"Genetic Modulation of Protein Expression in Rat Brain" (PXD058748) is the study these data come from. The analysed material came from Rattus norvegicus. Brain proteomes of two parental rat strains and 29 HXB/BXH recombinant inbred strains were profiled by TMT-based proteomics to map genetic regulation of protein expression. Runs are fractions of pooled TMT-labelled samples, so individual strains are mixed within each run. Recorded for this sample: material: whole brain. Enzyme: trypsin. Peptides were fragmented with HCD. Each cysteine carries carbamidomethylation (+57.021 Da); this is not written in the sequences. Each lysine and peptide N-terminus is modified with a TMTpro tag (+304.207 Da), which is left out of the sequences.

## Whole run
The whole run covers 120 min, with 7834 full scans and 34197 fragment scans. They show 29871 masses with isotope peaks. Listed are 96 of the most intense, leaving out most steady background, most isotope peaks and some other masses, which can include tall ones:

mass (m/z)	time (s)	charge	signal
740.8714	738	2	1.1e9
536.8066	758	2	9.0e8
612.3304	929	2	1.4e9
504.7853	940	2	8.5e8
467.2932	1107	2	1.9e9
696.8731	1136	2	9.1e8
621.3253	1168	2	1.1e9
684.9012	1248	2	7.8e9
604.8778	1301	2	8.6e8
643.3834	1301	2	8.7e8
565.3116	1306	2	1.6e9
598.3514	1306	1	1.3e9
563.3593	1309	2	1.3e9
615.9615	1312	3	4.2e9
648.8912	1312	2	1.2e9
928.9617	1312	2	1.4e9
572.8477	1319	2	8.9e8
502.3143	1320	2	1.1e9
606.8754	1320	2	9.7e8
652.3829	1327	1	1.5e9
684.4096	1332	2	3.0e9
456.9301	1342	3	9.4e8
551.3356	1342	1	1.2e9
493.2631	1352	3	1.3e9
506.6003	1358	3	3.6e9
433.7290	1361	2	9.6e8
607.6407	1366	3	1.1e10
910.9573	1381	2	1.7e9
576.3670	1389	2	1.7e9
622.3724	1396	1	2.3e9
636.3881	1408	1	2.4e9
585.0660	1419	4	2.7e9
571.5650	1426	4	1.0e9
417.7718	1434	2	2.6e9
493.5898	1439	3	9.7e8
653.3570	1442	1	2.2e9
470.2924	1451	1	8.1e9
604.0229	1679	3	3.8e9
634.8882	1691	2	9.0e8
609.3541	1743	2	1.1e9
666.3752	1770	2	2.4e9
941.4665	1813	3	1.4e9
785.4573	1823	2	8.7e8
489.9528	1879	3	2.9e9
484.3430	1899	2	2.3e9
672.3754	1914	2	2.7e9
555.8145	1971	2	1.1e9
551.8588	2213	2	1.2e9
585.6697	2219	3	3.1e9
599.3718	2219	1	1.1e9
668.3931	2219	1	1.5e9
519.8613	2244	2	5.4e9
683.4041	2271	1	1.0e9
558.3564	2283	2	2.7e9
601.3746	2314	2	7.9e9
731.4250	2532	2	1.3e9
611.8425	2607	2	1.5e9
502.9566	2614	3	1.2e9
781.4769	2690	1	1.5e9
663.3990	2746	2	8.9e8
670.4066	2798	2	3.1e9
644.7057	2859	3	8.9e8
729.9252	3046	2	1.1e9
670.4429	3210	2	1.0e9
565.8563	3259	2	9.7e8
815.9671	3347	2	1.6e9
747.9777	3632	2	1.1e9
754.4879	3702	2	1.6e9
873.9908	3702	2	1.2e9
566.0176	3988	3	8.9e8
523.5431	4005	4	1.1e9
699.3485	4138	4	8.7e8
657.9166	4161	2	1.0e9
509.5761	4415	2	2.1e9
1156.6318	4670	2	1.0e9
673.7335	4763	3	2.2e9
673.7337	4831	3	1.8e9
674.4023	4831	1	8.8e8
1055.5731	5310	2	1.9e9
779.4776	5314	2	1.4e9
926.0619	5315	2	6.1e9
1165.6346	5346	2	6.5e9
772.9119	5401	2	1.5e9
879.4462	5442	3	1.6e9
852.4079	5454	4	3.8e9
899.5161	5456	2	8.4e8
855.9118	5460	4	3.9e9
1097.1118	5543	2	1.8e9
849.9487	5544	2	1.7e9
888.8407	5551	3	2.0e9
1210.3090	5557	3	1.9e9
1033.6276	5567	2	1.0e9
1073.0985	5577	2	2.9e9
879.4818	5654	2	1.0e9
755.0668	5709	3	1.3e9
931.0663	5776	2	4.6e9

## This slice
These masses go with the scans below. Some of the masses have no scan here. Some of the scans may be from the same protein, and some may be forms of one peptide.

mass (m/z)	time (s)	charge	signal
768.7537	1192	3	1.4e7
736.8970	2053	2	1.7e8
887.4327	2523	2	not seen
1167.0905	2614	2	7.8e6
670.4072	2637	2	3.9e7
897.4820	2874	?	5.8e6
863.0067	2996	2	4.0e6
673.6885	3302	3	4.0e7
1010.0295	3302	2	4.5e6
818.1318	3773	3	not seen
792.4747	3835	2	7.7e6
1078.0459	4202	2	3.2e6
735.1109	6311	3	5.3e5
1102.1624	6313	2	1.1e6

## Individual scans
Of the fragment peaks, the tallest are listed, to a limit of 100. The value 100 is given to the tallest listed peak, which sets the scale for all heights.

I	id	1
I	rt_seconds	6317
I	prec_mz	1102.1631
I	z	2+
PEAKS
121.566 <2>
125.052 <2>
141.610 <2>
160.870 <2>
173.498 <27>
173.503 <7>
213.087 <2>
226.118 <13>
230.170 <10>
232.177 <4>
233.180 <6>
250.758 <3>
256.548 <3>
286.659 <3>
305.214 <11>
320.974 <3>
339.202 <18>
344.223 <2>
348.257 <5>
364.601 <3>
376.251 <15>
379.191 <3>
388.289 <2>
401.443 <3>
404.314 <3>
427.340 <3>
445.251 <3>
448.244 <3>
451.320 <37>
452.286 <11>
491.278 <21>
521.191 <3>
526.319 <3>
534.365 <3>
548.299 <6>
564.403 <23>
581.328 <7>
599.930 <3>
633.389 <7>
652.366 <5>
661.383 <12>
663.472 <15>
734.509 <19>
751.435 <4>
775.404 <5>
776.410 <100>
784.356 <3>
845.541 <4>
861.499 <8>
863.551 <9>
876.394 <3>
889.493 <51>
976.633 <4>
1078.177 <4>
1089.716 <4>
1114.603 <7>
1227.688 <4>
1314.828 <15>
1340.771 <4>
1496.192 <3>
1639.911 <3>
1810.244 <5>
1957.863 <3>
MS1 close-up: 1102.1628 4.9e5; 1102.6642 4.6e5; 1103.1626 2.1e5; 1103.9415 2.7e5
Putative peptide: ADGLDIPQLLEAVLK, probability 0.99
Marked peaks:
- 226.118: internal-PQ
- 305.214: whole tag
- 339.202: internal-IPQ
- 348.257: a1
- 376.251: b1
- 451.320: y1
- 452.286: internal-IPQL
- 491.278: b2
- 548.299: b3
- 564.403: y2
- 581.328: internal-PQLLE
- 633.389: a4
- 652.366: internal-PQLLEA
- 661.383: b4
- 663.472: y3
- 734.509: y4
- 776.410: b5
- 845.541: y5-18
- 861.499: a6
- 863.551: y5
- 889.493: b6
- 976.633: y6
- 1089.716: y7
- 1114.603: b8
- 1227.688: b9
- 1314.828: y9
- 1340.771: b10
- 1639.911: b13

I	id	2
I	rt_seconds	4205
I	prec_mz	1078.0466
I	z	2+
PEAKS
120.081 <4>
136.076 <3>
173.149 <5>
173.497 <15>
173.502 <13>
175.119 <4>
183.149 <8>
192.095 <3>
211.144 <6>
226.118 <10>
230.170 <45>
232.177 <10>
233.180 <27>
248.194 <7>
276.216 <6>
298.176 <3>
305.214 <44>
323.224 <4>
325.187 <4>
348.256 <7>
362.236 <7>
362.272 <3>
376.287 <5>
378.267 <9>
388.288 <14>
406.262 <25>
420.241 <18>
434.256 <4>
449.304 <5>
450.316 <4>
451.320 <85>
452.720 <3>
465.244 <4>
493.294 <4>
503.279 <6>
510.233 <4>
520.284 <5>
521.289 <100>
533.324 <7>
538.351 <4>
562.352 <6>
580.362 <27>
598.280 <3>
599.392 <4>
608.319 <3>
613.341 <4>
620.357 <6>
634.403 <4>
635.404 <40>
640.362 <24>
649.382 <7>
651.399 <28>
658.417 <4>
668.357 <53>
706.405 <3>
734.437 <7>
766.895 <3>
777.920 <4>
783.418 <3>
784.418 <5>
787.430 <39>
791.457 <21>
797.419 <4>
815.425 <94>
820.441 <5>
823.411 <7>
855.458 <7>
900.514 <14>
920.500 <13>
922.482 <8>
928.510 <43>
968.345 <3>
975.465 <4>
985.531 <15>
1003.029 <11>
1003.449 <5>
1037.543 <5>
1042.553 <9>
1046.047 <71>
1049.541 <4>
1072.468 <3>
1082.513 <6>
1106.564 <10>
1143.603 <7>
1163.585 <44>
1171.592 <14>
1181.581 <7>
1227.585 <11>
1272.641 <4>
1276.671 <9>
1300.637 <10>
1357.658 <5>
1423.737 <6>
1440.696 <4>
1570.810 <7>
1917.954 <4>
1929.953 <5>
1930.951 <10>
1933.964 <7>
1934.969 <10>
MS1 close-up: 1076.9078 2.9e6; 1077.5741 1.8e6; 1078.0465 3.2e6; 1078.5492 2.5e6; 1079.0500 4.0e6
Putative peptide: TDFFIGGEEGM(+15.99)AEK, probability 0.99
Marked peaks:
- 120.081: imm(F)
- 305.214: whole tag
- 378.267: a1
- 406.262: b1
- 451.320: y1
- 493.294: a2
- 503.279: b2-18
- 521.289: b2
- 562.352: y2-18
- 580.362: y2
- 640.362: a3
- 651.399: y3
- 668.357: b3
- 734.437: y4-64
- 787.430: a4
- 791.457: y5-64
- 797.419: b4-18
- 815.425: b4
- 855.458: y5
- 900.514: a5
- 920.500: y6-64
- 928.510: b5
- 985.531: b6
- 1042.553: b7
- 1046.047: precursor-64^2+
- 1049.541: y7-64
- 1106.564: y8-64
- 1143.603: a8
- 1163.585: y9-64
- 1171.592: b8
- 1227.585: y9
- 1272.641: a9
- 1276.671: y10-64
- 1300.637: b9
- 1357.658: b10
- 1423.737: y11-64
- 1440.696: b11-64
- 1570.810: y12-64

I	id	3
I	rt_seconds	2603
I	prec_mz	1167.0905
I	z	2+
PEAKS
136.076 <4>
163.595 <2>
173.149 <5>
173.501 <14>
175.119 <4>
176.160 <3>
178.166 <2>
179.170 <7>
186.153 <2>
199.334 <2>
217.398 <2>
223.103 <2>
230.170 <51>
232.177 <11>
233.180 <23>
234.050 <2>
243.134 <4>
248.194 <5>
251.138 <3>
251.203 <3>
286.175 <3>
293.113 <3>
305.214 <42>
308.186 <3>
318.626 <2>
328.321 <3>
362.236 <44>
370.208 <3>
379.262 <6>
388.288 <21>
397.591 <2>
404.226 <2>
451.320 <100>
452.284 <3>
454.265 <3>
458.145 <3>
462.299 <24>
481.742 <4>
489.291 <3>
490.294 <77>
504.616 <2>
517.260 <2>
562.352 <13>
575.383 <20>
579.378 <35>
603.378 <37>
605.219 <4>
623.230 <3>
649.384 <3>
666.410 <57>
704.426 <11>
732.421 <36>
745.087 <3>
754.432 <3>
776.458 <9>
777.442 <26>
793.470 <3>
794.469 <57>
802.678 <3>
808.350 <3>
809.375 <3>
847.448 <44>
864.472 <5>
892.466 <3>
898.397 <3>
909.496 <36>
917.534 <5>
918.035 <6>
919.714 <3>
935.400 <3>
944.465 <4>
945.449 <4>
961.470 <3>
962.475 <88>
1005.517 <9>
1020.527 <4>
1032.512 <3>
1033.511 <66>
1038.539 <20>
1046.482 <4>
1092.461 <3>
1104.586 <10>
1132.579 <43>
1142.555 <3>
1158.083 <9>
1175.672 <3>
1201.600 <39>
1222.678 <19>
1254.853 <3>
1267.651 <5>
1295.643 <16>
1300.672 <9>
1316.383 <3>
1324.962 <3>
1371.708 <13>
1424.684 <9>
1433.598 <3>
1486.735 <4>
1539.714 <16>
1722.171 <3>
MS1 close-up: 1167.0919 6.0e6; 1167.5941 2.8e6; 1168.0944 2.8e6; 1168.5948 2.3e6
Putative peptide: GQLEDDAVYEDQSQK, probability 0.99
Marked peaks:
- 136.076: imm(Y)
- 243.134: internal-LE
- 293.113: internal-YE
- 305.214: whole tag
- 362.236: b1
- 451.320: y1
- 462.299: a2
- 490.294: b2
- 562.352: y2-17
- 575.383: a3
- 579.378: y2
- 603.378: b3
- 649.384: y3-17
- 666.410: y3
- 704.426: a4
- 732.421: b4
- 776.458: y4-18
- 777.442: y4-17
- 794.469: y4
- 847.448: b5
- 892.466: y5-17
- 909.496: y5
- 944.465: b6-18
- 945.449: b6-17
- 962.475: b6
- 1005.517: a7
- 1020.527: y6-18
- 1033.511: b7
- 1038.539: y6
- 1104.586: a8
- 1132.579: b8
- 1158.083: precursor-18^2+
- 1201.600: y7
- 1267.651: a9
- 1295.643: b9
- 1300.672: y8
- 1371.708: y9
- 1424.684: b10
- 1486.735: y10
- 1539.714: b11

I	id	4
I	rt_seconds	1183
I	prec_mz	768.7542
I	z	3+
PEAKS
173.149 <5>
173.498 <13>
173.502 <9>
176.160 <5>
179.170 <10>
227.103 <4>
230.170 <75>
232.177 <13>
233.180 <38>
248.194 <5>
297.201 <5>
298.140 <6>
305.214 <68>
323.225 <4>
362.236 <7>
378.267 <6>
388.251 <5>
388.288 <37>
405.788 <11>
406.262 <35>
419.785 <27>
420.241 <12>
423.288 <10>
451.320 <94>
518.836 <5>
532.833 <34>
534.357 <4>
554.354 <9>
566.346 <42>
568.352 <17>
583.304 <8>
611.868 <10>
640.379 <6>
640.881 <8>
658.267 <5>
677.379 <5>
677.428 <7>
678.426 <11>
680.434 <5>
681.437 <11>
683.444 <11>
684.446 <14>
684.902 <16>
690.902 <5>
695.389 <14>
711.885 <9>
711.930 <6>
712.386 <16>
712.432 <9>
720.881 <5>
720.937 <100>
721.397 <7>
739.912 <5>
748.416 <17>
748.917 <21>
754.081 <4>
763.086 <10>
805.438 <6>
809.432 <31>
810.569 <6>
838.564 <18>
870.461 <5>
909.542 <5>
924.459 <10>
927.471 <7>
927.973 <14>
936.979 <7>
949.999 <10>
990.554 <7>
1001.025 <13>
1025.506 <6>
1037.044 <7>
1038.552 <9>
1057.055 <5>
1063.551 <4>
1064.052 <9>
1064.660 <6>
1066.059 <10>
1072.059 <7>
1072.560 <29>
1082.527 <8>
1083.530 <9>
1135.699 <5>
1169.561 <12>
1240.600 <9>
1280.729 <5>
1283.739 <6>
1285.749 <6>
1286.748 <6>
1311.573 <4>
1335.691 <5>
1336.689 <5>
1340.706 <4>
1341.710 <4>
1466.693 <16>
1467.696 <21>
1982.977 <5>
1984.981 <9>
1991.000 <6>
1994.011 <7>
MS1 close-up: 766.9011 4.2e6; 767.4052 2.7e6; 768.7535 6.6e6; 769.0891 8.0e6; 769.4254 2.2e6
Putative peptide: TKPEASGTDNEDK, probability 0.99
Marked peaks:
- 298.140: internal-PEA
- 305.214: whole tag
- 378.267: a1
- 406.262: b1
- 419.785: b2^2+
- 451.320: y1
- 532.833: b4^2+
- 566.346: y2
- 568.352: b5^2+
- 611.868: b6^2+
- 640.379: b7^2+
- 640.881: b7^2+ isotope
- 677.379: y3-18
- 690.902: b8^2+
- 695.389: y3
- 748.416: b9^2+
- 748.917: b9^2+ isotope
- 763.086: precursor-17^3+
- 805.438: b10^2+
- 809.432: y4
- 810.569: a2
- 838.564: b2
- 924.459: y5
- 927.471: b12^2+
- 927.973: b12^2+ isotope
- 949.999: y12^2+
- 1025.506: y6
- 1064.660: b4
- 1082.527: y7
- 1083.530: y7 isotope
- 1135.699: b5
- 1169.561: y8
- 1240.600: y9
- 1466.693: y11
- 1467.696: y11 isotope

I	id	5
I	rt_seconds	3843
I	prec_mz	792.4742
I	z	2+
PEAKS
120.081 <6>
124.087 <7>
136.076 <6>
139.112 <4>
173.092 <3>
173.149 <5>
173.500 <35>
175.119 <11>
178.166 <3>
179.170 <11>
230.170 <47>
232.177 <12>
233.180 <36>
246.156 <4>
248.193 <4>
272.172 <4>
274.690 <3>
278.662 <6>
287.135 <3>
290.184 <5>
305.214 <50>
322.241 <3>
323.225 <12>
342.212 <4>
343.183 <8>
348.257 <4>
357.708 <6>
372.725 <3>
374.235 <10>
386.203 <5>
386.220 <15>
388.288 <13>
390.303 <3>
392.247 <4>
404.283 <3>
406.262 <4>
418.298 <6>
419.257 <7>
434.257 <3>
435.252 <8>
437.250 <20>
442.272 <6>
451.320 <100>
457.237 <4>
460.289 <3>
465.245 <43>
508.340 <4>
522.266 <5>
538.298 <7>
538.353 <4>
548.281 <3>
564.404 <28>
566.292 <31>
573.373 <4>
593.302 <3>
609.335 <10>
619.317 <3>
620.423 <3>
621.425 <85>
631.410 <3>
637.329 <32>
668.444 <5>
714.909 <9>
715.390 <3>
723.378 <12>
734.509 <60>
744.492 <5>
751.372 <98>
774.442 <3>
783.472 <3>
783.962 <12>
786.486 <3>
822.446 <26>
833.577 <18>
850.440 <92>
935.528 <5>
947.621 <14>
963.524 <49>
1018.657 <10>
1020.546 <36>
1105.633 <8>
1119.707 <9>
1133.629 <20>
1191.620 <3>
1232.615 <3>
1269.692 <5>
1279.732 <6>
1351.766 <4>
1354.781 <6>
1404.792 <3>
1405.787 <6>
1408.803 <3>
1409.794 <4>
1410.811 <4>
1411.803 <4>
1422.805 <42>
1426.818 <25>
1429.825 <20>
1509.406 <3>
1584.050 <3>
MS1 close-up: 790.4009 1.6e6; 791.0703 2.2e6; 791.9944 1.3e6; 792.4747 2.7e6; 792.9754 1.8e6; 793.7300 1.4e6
Putative peptide: CTANVLGLK, probability 0.99
Marked peaks:
- 173.092: internal-TA
- 287.135: internal-TAN
- 305.214: whole tag
- 386.203: internal-TANV
- 437.250: a1
- 451.320: y1
- 465.245: b1
- 538.298: a2
- 548.281: b2-18
- 564.404: y2
- 566.292: b2
- 609.335: a3
- 619.317: b3-18
- 621.425: y3
- 637.329: b3
- 723.378: a4
- 734.509: y4
- 751.372: b4
- 783.472: precursor-18^2+
- 783.962: precursor-17^2+
- 822.446: a5
- 833.577: y5
- 850.440: b5
- 935.528: a6
- 947.621: y6
- 963.524: b6
- 1018.657: y7
- 1020.546: b7
- 1105.633: a8
- 1119.707: y8
- 1133.629: b8

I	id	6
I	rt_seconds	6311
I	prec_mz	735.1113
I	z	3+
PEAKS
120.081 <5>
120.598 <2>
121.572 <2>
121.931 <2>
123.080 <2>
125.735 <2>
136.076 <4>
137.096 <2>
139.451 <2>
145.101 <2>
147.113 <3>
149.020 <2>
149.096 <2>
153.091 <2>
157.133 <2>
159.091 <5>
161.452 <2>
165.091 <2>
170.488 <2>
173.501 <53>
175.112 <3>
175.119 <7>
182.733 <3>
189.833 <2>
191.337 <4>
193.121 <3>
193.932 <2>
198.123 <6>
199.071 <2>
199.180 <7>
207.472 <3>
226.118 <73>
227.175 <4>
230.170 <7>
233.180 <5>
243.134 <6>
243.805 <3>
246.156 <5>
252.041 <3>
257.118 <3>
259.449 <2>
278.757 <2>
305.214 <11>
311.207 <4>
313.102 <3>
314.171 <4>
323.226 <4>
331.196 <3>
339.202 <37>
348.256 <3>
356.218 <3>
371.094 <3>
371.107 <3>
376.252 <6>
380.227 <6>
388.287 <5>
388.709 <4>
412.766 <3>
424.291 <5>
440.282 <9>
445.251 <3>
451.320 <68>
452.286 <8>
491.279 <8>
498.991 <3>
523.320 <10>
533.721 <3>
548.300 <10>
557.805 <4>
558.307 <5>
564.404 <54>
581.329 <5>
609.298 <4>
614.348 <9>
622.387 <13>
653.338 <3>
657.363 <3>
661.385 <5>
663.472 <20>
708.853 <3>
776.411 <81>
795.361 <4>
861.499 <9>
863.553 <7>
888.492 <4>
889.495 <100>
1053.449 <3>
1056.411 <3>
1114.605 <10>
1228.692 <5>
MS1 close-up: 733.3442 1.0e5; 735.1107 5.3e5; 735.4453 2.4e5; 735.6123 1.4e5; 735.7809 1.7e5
Same neutral mass as scan 1, in a different charge state and at about the same time. Shared peaks include scan 1's b4, b5, b6, b8, y1, y2, y3 and y5.
Putative peptide: ADGLDIPQLLEAVLK, probability 0.99
Marked peaks:
- 198.123: internal-PQ-28
- 199.180: internal-LL-28
- 226.118: internal-PQ
- 227.175: internal-LL
- 243.134: internal-LE
- 305.214: whole tag
- 314.171: internal-LEA
- 339.202: internal-IPQ
- 348.256: a1
- 356.218: internal-LLE
- 376.252: b1
- 451.320: y1
- 452.286: internal-IPQL
- 491.279: b2
- 548.300: b3
- 564.404: y2
- 581.329: internal-PQLLE
- 661.385: b4
- 663.472: y3
- 776.411: b5
- 861.499: a6
- 863.553: y5
- 889.495: b6
- 1114.605: b8

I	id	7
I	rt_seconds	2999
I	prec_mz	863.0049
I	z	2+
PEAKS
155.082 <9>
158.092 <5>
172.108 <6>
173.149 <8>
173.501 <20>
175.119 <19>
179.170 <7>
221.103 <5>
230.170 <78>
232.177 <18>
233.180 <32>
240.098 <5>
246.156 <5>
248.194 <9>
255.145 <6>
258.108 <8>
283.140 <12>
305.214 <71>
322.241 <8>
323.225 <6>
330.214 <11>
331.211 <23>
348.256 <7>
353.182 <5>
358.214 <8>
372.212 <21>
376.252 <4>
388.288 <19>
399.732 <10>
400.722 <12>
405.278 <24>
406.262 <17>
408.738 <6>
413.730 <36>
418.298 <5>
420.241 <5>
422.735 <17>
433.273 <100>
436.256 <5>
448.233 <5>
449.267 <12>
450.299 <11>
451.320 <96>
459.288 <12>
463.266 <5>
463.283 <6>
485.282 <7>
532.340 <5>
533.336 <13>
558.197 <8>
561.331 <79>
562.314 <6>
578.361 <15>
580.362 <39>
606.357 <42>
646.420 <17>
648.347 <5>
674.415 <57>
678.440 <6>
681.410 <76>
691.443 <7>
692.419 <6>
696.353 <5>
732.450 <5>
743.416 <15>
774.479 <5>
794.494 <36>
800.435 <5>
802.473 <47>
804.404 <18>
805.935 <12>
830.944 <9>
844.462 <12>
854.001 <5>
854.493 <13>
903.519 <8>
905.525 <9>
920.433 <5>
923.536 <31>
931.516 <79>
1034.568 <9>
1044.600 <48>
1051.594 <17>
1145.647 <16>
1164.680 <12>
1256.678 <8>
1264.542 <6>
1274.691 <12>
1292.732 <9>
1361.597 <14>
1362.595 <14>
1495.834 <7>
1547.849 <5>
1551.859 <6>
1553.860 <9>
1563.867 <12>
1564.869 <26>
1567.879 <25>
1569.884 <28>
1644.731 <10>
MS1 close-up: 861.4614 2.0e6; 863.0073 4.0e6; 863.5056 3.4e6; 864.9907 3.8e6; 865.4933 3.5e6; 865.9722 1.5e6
Putative peptide: QQLQEITEK, probability 0.99
Marked peaks:
- 240.098: internal-QE-18
- 258.108: internal-QE
- 305.214: whole tag
- 405.278: a1
- 433.273: b1
- 451.320: y1
- 533.336: a2
- 561.331: b2
- 580.362: y2
- 646.420: a3
- 674.415: b3
- 681.410: y3
- 774.479: a4
- 794.494: y4
- 802.473: b4
- 854.001: precursor-18^2+
- 854.493: precursor-17^2+
- 903.519: a5
- 905.525: y5-18
- 923.536: y5
- 931.516: b5
- 1034.568: y6-17
- 1044.600: b6
- 1051.594: y6
- 1145.647: b7
- 1164.680: y7
- 1256.678: b8-18
- 1274.691: b8
- 1292.732: y8

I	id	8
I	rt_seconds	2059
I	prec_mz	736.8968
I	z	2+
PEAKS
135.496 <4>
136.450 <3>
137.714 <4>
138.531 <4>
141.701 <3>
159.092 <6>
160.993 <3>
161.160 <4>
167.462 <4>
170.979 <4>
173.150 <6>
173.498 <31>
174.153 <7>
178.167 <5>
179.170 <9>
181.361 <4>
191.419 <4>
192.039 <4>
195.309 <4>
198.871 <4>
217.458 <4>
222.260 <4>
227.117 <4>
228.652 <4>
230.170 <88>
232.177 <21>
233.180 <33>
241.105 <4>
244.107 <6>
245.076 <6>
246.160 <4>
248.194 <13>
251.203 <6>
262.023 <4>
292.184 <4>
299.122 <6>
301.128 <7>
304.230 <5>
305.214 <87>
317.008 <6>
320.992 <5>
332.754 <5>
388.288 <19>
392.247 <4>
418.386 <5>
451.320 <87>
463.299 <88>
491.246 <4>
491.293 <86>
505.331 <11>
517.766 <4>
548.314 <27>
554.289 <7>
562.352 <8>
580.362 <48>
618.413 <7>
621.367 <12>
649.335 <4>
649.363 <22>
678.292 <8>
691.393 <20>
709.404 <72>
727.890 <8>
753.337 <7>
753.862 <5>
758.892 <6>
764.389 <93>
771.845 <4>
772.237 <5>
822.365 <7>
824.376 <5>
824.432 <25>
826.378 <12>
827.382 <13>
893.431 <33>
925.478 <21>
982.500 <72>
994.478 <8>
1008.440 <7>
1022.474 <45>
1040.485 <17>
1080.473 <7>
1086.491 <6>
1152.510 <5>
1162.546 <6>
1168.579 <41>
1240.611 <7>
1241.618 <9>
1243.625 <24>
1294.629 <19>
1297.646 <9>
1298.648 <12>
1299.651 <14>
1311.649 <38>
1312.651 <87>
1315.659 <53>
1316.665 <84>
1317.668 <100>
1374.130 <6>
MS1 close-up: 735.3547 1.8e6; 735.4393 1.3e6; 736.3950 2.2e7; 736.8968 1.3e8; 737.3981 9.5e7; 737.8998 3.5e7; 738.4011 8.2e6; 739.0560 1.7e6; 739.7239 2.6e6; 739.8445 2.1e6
Putative peptide: WGTDEEK, probability 0.99
Marked peaks:
- 159.092: imm(W)
- 245.076: internal-DE
- 305.214: whole tag
- 451.320: y1
- 463.299: a1
- 491.293: b1
- 548.314: b2
- 562.352: y2-18
- 580.362: y2
- 621.367: a3
- 649.363: b3
- 691.393: y3-18
- 709.404: y3
- 727.890: precursor-18^2+
- 764.389: b4
- 824.432: y4
- 893.431: b5
- 925.478: y5
- 982.500: y6
- 994.478: a6
- 1022.474: b6

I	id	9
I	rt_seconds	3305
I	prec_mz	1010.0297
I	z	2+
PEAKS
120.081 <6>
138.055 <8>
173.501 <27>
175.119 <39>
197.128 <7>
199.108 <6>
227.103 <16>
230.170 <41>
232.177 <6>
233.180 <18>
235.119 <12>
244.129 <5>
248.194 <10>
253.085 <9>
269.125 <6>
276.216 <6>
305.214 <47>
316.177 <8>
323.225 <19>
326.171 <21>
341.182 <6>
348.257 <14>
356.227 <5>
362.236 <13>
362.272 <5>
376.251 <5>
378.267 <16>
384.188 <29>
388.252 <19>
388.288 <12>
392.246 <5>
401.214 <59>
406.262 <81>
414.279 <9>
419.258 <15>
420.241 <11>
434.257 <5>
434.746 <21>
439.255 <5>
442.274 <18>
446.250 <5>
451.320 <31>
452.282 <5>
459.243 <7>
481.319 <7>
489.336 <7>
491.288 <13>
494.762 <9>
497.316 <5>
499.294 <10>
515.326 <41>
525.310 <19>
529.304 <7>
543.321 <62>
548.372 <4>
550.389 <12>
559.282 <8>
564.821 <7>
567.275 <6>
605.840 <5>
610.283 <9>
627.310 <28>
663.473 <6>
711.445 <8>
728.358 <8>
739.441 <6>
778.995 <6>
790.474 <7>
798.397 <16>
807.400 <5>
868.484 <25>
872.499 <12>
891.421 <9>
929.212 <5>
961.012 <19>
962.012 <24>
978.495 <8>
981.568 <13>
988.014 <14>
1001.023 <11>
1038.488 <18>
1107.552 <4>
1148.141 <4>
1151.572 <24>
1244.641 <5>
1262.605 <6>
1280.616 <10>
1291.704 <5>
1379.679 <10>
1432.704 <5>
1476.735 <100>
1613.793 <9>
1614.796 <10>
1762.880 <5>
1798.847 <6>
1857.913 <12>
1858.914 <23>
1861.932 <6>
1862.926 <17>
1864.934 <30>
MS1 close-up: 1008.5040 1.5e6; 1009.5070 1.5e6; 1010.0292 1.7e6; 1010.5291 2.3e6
Putative peptide: THPVEIFYTPEPER, probability 0.99
Marked peaks:
- 120.081: imm(F)
- 175.119: y1
- 197.128: internal-PV
- 199.108: internal-TP
- 227.103: internal-PE
- 235.119: internal-HP
- 305.214: whole tag
- 326.171: internal-PVE
- 378.267: a1
- 384.188: y3-17
- 401.214: y3
- 406.262: b1
- 439.255: internal-PVEI
- 515.326: a2
- 525.310: b2-18
- 543.321: b2
- 564.821: b7^2+
- 610.283: y5-17
- 627.310: y5
- 711.445: a4
- 728.358: y6
- 739.441: b4
- 798.397: y13-18^2+
- 807.400: y13^2+
- 868.484: b5
- 891.421: y7
- 981.568: b6
- 1001.023: precursor-18^2+
- 1038.488: y8
- 1151.572: y9
- 1262.605: y10-18
- 1280.616: y10
- 1291.704: b8
- 1379.679: y11
- 1476.735: y12
- 1613.793: y13
- 1614.796: y13 isotope

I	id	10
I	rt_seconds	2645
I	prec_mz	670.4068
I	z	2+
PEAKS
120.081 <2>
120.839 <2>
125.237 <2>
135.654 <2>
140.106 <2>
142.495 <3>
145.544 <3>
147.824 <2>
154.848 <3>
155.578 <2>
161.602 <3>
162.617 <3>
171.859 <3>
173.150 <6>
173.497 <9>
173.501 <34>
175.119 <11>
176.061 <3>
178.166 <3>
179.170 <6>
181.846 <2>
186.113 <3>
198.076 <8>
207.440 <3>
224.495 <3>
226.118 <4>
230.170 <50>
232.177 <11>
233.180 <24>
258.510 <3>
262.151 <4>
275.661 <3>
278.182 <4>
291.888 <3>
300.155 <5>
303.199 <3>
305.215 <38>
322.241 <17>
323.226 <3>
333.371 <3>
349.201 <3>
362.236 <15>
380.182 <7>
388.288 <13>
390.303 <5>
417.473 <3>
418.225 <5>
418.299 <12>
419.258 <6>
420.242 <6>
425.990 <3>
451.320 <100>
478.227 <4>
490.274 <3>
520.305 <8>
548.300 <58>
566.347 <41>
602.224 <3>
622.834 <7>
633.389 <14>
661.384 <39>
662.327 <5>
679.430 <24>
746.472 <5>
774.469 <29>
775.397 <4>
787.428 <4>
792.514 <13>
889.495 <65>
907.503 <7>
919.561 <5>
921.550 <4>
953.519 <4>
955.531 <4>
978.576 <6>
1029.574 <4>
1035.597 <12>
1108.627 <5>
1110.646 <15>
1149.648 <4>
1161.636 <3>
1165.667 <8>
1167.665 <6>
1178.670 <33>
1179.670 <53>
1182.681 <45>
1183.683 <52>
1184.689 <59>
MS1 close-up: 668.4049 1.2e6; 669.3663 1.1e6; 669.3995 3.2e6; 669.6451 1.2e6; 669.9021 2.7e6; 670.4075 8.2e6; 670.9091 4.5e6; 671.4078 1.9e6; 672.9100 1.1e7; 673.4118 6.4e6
Putative peptide: GGELLDK, probability 0.99
Marked peaks:
- 300.155: internal-GEL
- 305.215: whole tag
- 362.236: b1
- 419.258: b2
- 451.320: y1
- 520.305: a3
- 548.300: b3
- 566.347: y2
- 633.389: a4
- 661.384: b4
- 679.430: y3
- 746.472: a5
- 774.469: b5
- 792.514: y4
- 889.495: b6
- 921.550: y5
- 978.576: y6

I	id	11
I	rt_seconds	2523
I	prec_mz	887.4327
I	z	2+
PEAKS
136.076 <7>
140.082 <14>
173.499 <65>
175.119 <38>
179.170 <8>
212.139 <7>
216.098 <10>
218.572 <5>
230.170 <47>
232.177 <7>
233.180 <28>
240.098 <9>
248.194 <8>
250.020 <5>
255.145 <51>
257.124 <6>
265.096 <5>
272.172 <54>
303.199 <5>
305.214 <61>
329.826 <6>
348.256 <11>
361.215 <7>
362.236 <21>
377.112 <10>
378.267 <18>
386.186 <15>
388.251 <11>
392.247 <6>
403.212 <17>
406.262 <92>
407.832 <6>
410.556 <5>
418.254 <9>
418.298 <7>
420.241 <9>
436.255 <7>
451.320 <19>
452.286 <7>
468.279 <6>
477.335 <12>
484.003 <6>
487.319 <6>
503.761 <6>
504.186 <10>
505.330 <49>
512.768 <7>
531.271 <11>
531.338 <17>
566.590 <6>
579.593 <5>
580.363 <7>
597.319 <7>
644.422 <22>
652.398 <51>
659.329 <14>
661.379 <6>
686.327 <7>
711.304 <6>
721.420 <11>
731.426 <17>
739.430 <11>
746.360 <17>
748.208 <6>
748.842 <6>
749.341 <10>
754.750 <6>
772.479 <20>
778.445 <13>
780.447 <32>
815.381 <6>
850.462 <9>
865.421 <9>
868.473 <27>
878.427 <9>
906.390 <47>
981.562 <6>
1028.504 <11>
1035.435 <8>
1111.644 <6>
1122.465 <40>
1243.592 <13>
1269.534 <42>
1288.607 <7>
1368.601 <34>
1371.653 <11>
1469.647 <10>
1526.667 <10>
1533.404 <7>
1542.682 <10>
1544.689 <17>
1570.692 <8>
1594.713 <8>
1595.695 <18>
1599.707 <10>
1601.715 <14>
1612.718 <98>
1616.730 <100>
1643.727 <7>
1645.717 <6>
Putative peptide: TVFSECSQQMPR, probability 0.99
Marked peaks:
- 175.119: y1
- 216.098: internal-SQ
- 255.145: y2-17
- 257.124: internal-QQ
- 272.172: y2
- 305.214: whole tag
- 377.112: internal-SEC
- 378.267: a1
- 386.186: y3-17
- 403.212: y3
- 406.262: b1
- 477.335: a2
- 487.319: b2-18
- 504.186: internal-CSQQ
- 505.330: b2
- 531.271: y4
- 652.398: b3
- 659.329: y5
- 721.420: b4-18
- 739.430: b4
- 746.360: y6
- 850.462: b5-18
- 868.473: b5
- 878.427: precursor-18^2+
- 906.390: y7
- 1028.504: b6
- 1035.435: y8
- 1122.465: y9
- 1243.592: b8
- 1269.534: y10
- 1368.601: y11
- 1371.653: b9

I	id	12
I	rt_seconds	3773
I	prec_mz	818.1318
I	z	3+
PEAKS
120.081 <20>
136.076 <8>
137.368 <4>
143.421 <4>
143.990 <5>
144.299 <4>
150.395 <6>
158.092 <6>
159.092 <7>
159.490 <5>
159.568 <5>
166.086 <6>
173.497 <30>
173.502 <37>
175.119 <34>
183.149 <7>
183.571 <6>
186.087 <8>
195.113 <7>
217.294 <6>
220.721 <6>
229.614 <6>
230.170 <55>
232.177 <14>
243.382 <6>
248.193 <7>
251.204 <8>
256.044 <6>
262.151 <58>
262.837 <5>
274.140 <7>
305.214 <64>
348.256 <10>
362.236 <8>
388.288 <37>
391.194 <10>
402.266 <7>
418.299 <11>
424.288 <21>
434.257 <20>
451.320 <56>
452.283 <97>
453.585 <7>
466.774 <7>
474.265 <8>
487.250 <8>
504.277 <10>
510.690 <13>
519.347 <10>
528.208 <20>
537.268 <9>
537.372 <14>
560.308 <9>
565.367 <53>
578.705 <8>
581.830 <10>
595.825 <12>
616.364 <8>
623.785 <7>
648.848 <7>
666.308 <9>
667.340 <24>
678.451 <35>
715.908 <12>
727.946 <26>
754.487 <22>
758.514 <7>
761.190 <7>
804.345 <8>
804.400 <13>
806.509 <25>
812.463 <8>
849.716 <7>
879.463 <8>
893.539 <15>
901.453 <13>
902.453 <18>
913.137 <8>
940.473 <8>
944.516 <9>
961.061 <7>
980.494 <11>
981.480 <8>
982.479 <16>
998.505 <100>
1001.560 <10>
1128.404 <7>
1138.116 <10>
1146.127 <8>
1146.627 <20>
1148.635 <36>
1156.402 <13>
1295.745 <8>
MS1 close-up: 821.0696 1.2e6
Putative peptide: FIIQSEKPPHYLESR, probability 0.99
Marked peaks:
- 120.081: imm(F)
- 136.076: imm(Y)
- 158.092: y1-17
- 175.119: y1
- 195.113: internal-PP
- 262.151: y2
- 305.214: whole tag
- 391.194: y3
- 424.288: a1
- 452.283: b1
- 487.250: y4-17
- 504.277: y4
- 537.372: a2
- 565.367: b2
- 667.340: y5
- 678.451: b3
- 715.908: y9^2+
- 727.946: b7^2+
- 804.400: y6
- 806.509: b4
- 812.463: precursor-17^3+
- 879.463: y12-17^2+
- 893.539: b5
- 901.453: y7
- 944.516: y13^2+
- 980.494: y8-18
- 981.480: y8-17
- 998.505: y8

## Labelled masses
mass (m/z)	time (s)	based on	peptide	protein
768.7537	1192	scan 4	TKPEASGTDNEDK	Gucy1a2
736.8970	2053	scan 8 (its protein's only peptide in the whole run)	WGTDEEK	Anxa5 (rests on one peptide)
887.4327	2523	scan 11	TVFSECSQQMPR	Acsbg1
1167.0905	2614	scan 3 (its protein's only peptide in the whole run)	GQLEDDAVYEDQSQK	Lmo7 (rests on one peptide)
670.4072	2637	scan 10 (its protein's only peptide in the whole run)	GGELLDK	Rps6ka1 (rests on one peptide)
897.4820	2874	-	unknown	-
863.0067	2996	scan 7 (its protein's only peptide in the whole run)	QQLQEITEK	Colec12 (rests on one peptide)
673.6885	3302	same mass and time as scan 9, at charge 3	THPVEIFYTPEPER	Dhx15
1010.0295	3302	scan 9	THPVEIFYTPEPER	Dhx15
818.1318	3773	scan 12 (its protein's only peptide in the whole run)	FIIQSEKPPHYLESR	Ide (rests on one peptide)
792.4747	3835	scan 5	CTANVLGLK	Gucy1a2
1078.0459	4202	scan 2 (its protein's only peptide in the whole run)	TDFFIGGEEGM(+15.99)AEK	Nudc (rests on one peptide)
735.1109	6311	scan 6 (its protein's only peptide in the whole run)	ADGLDIPQLLEAVLK	Fucose mutarotase (A6HXF9) (rests on one peptide)
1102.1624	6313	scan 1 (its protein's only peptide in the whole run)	ADGLDIPQLLEAVLK	Fucose mutarotase (A6HXF9) (rests on one peptide)

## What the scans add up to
- Scans 4 and 5: 2 peptides of Guanylate cyclase soluble subunit alpha-2 (Gucy1a2, Q9WVI4). These scans cover residues 155-163 and 388-400 of its 730 residues.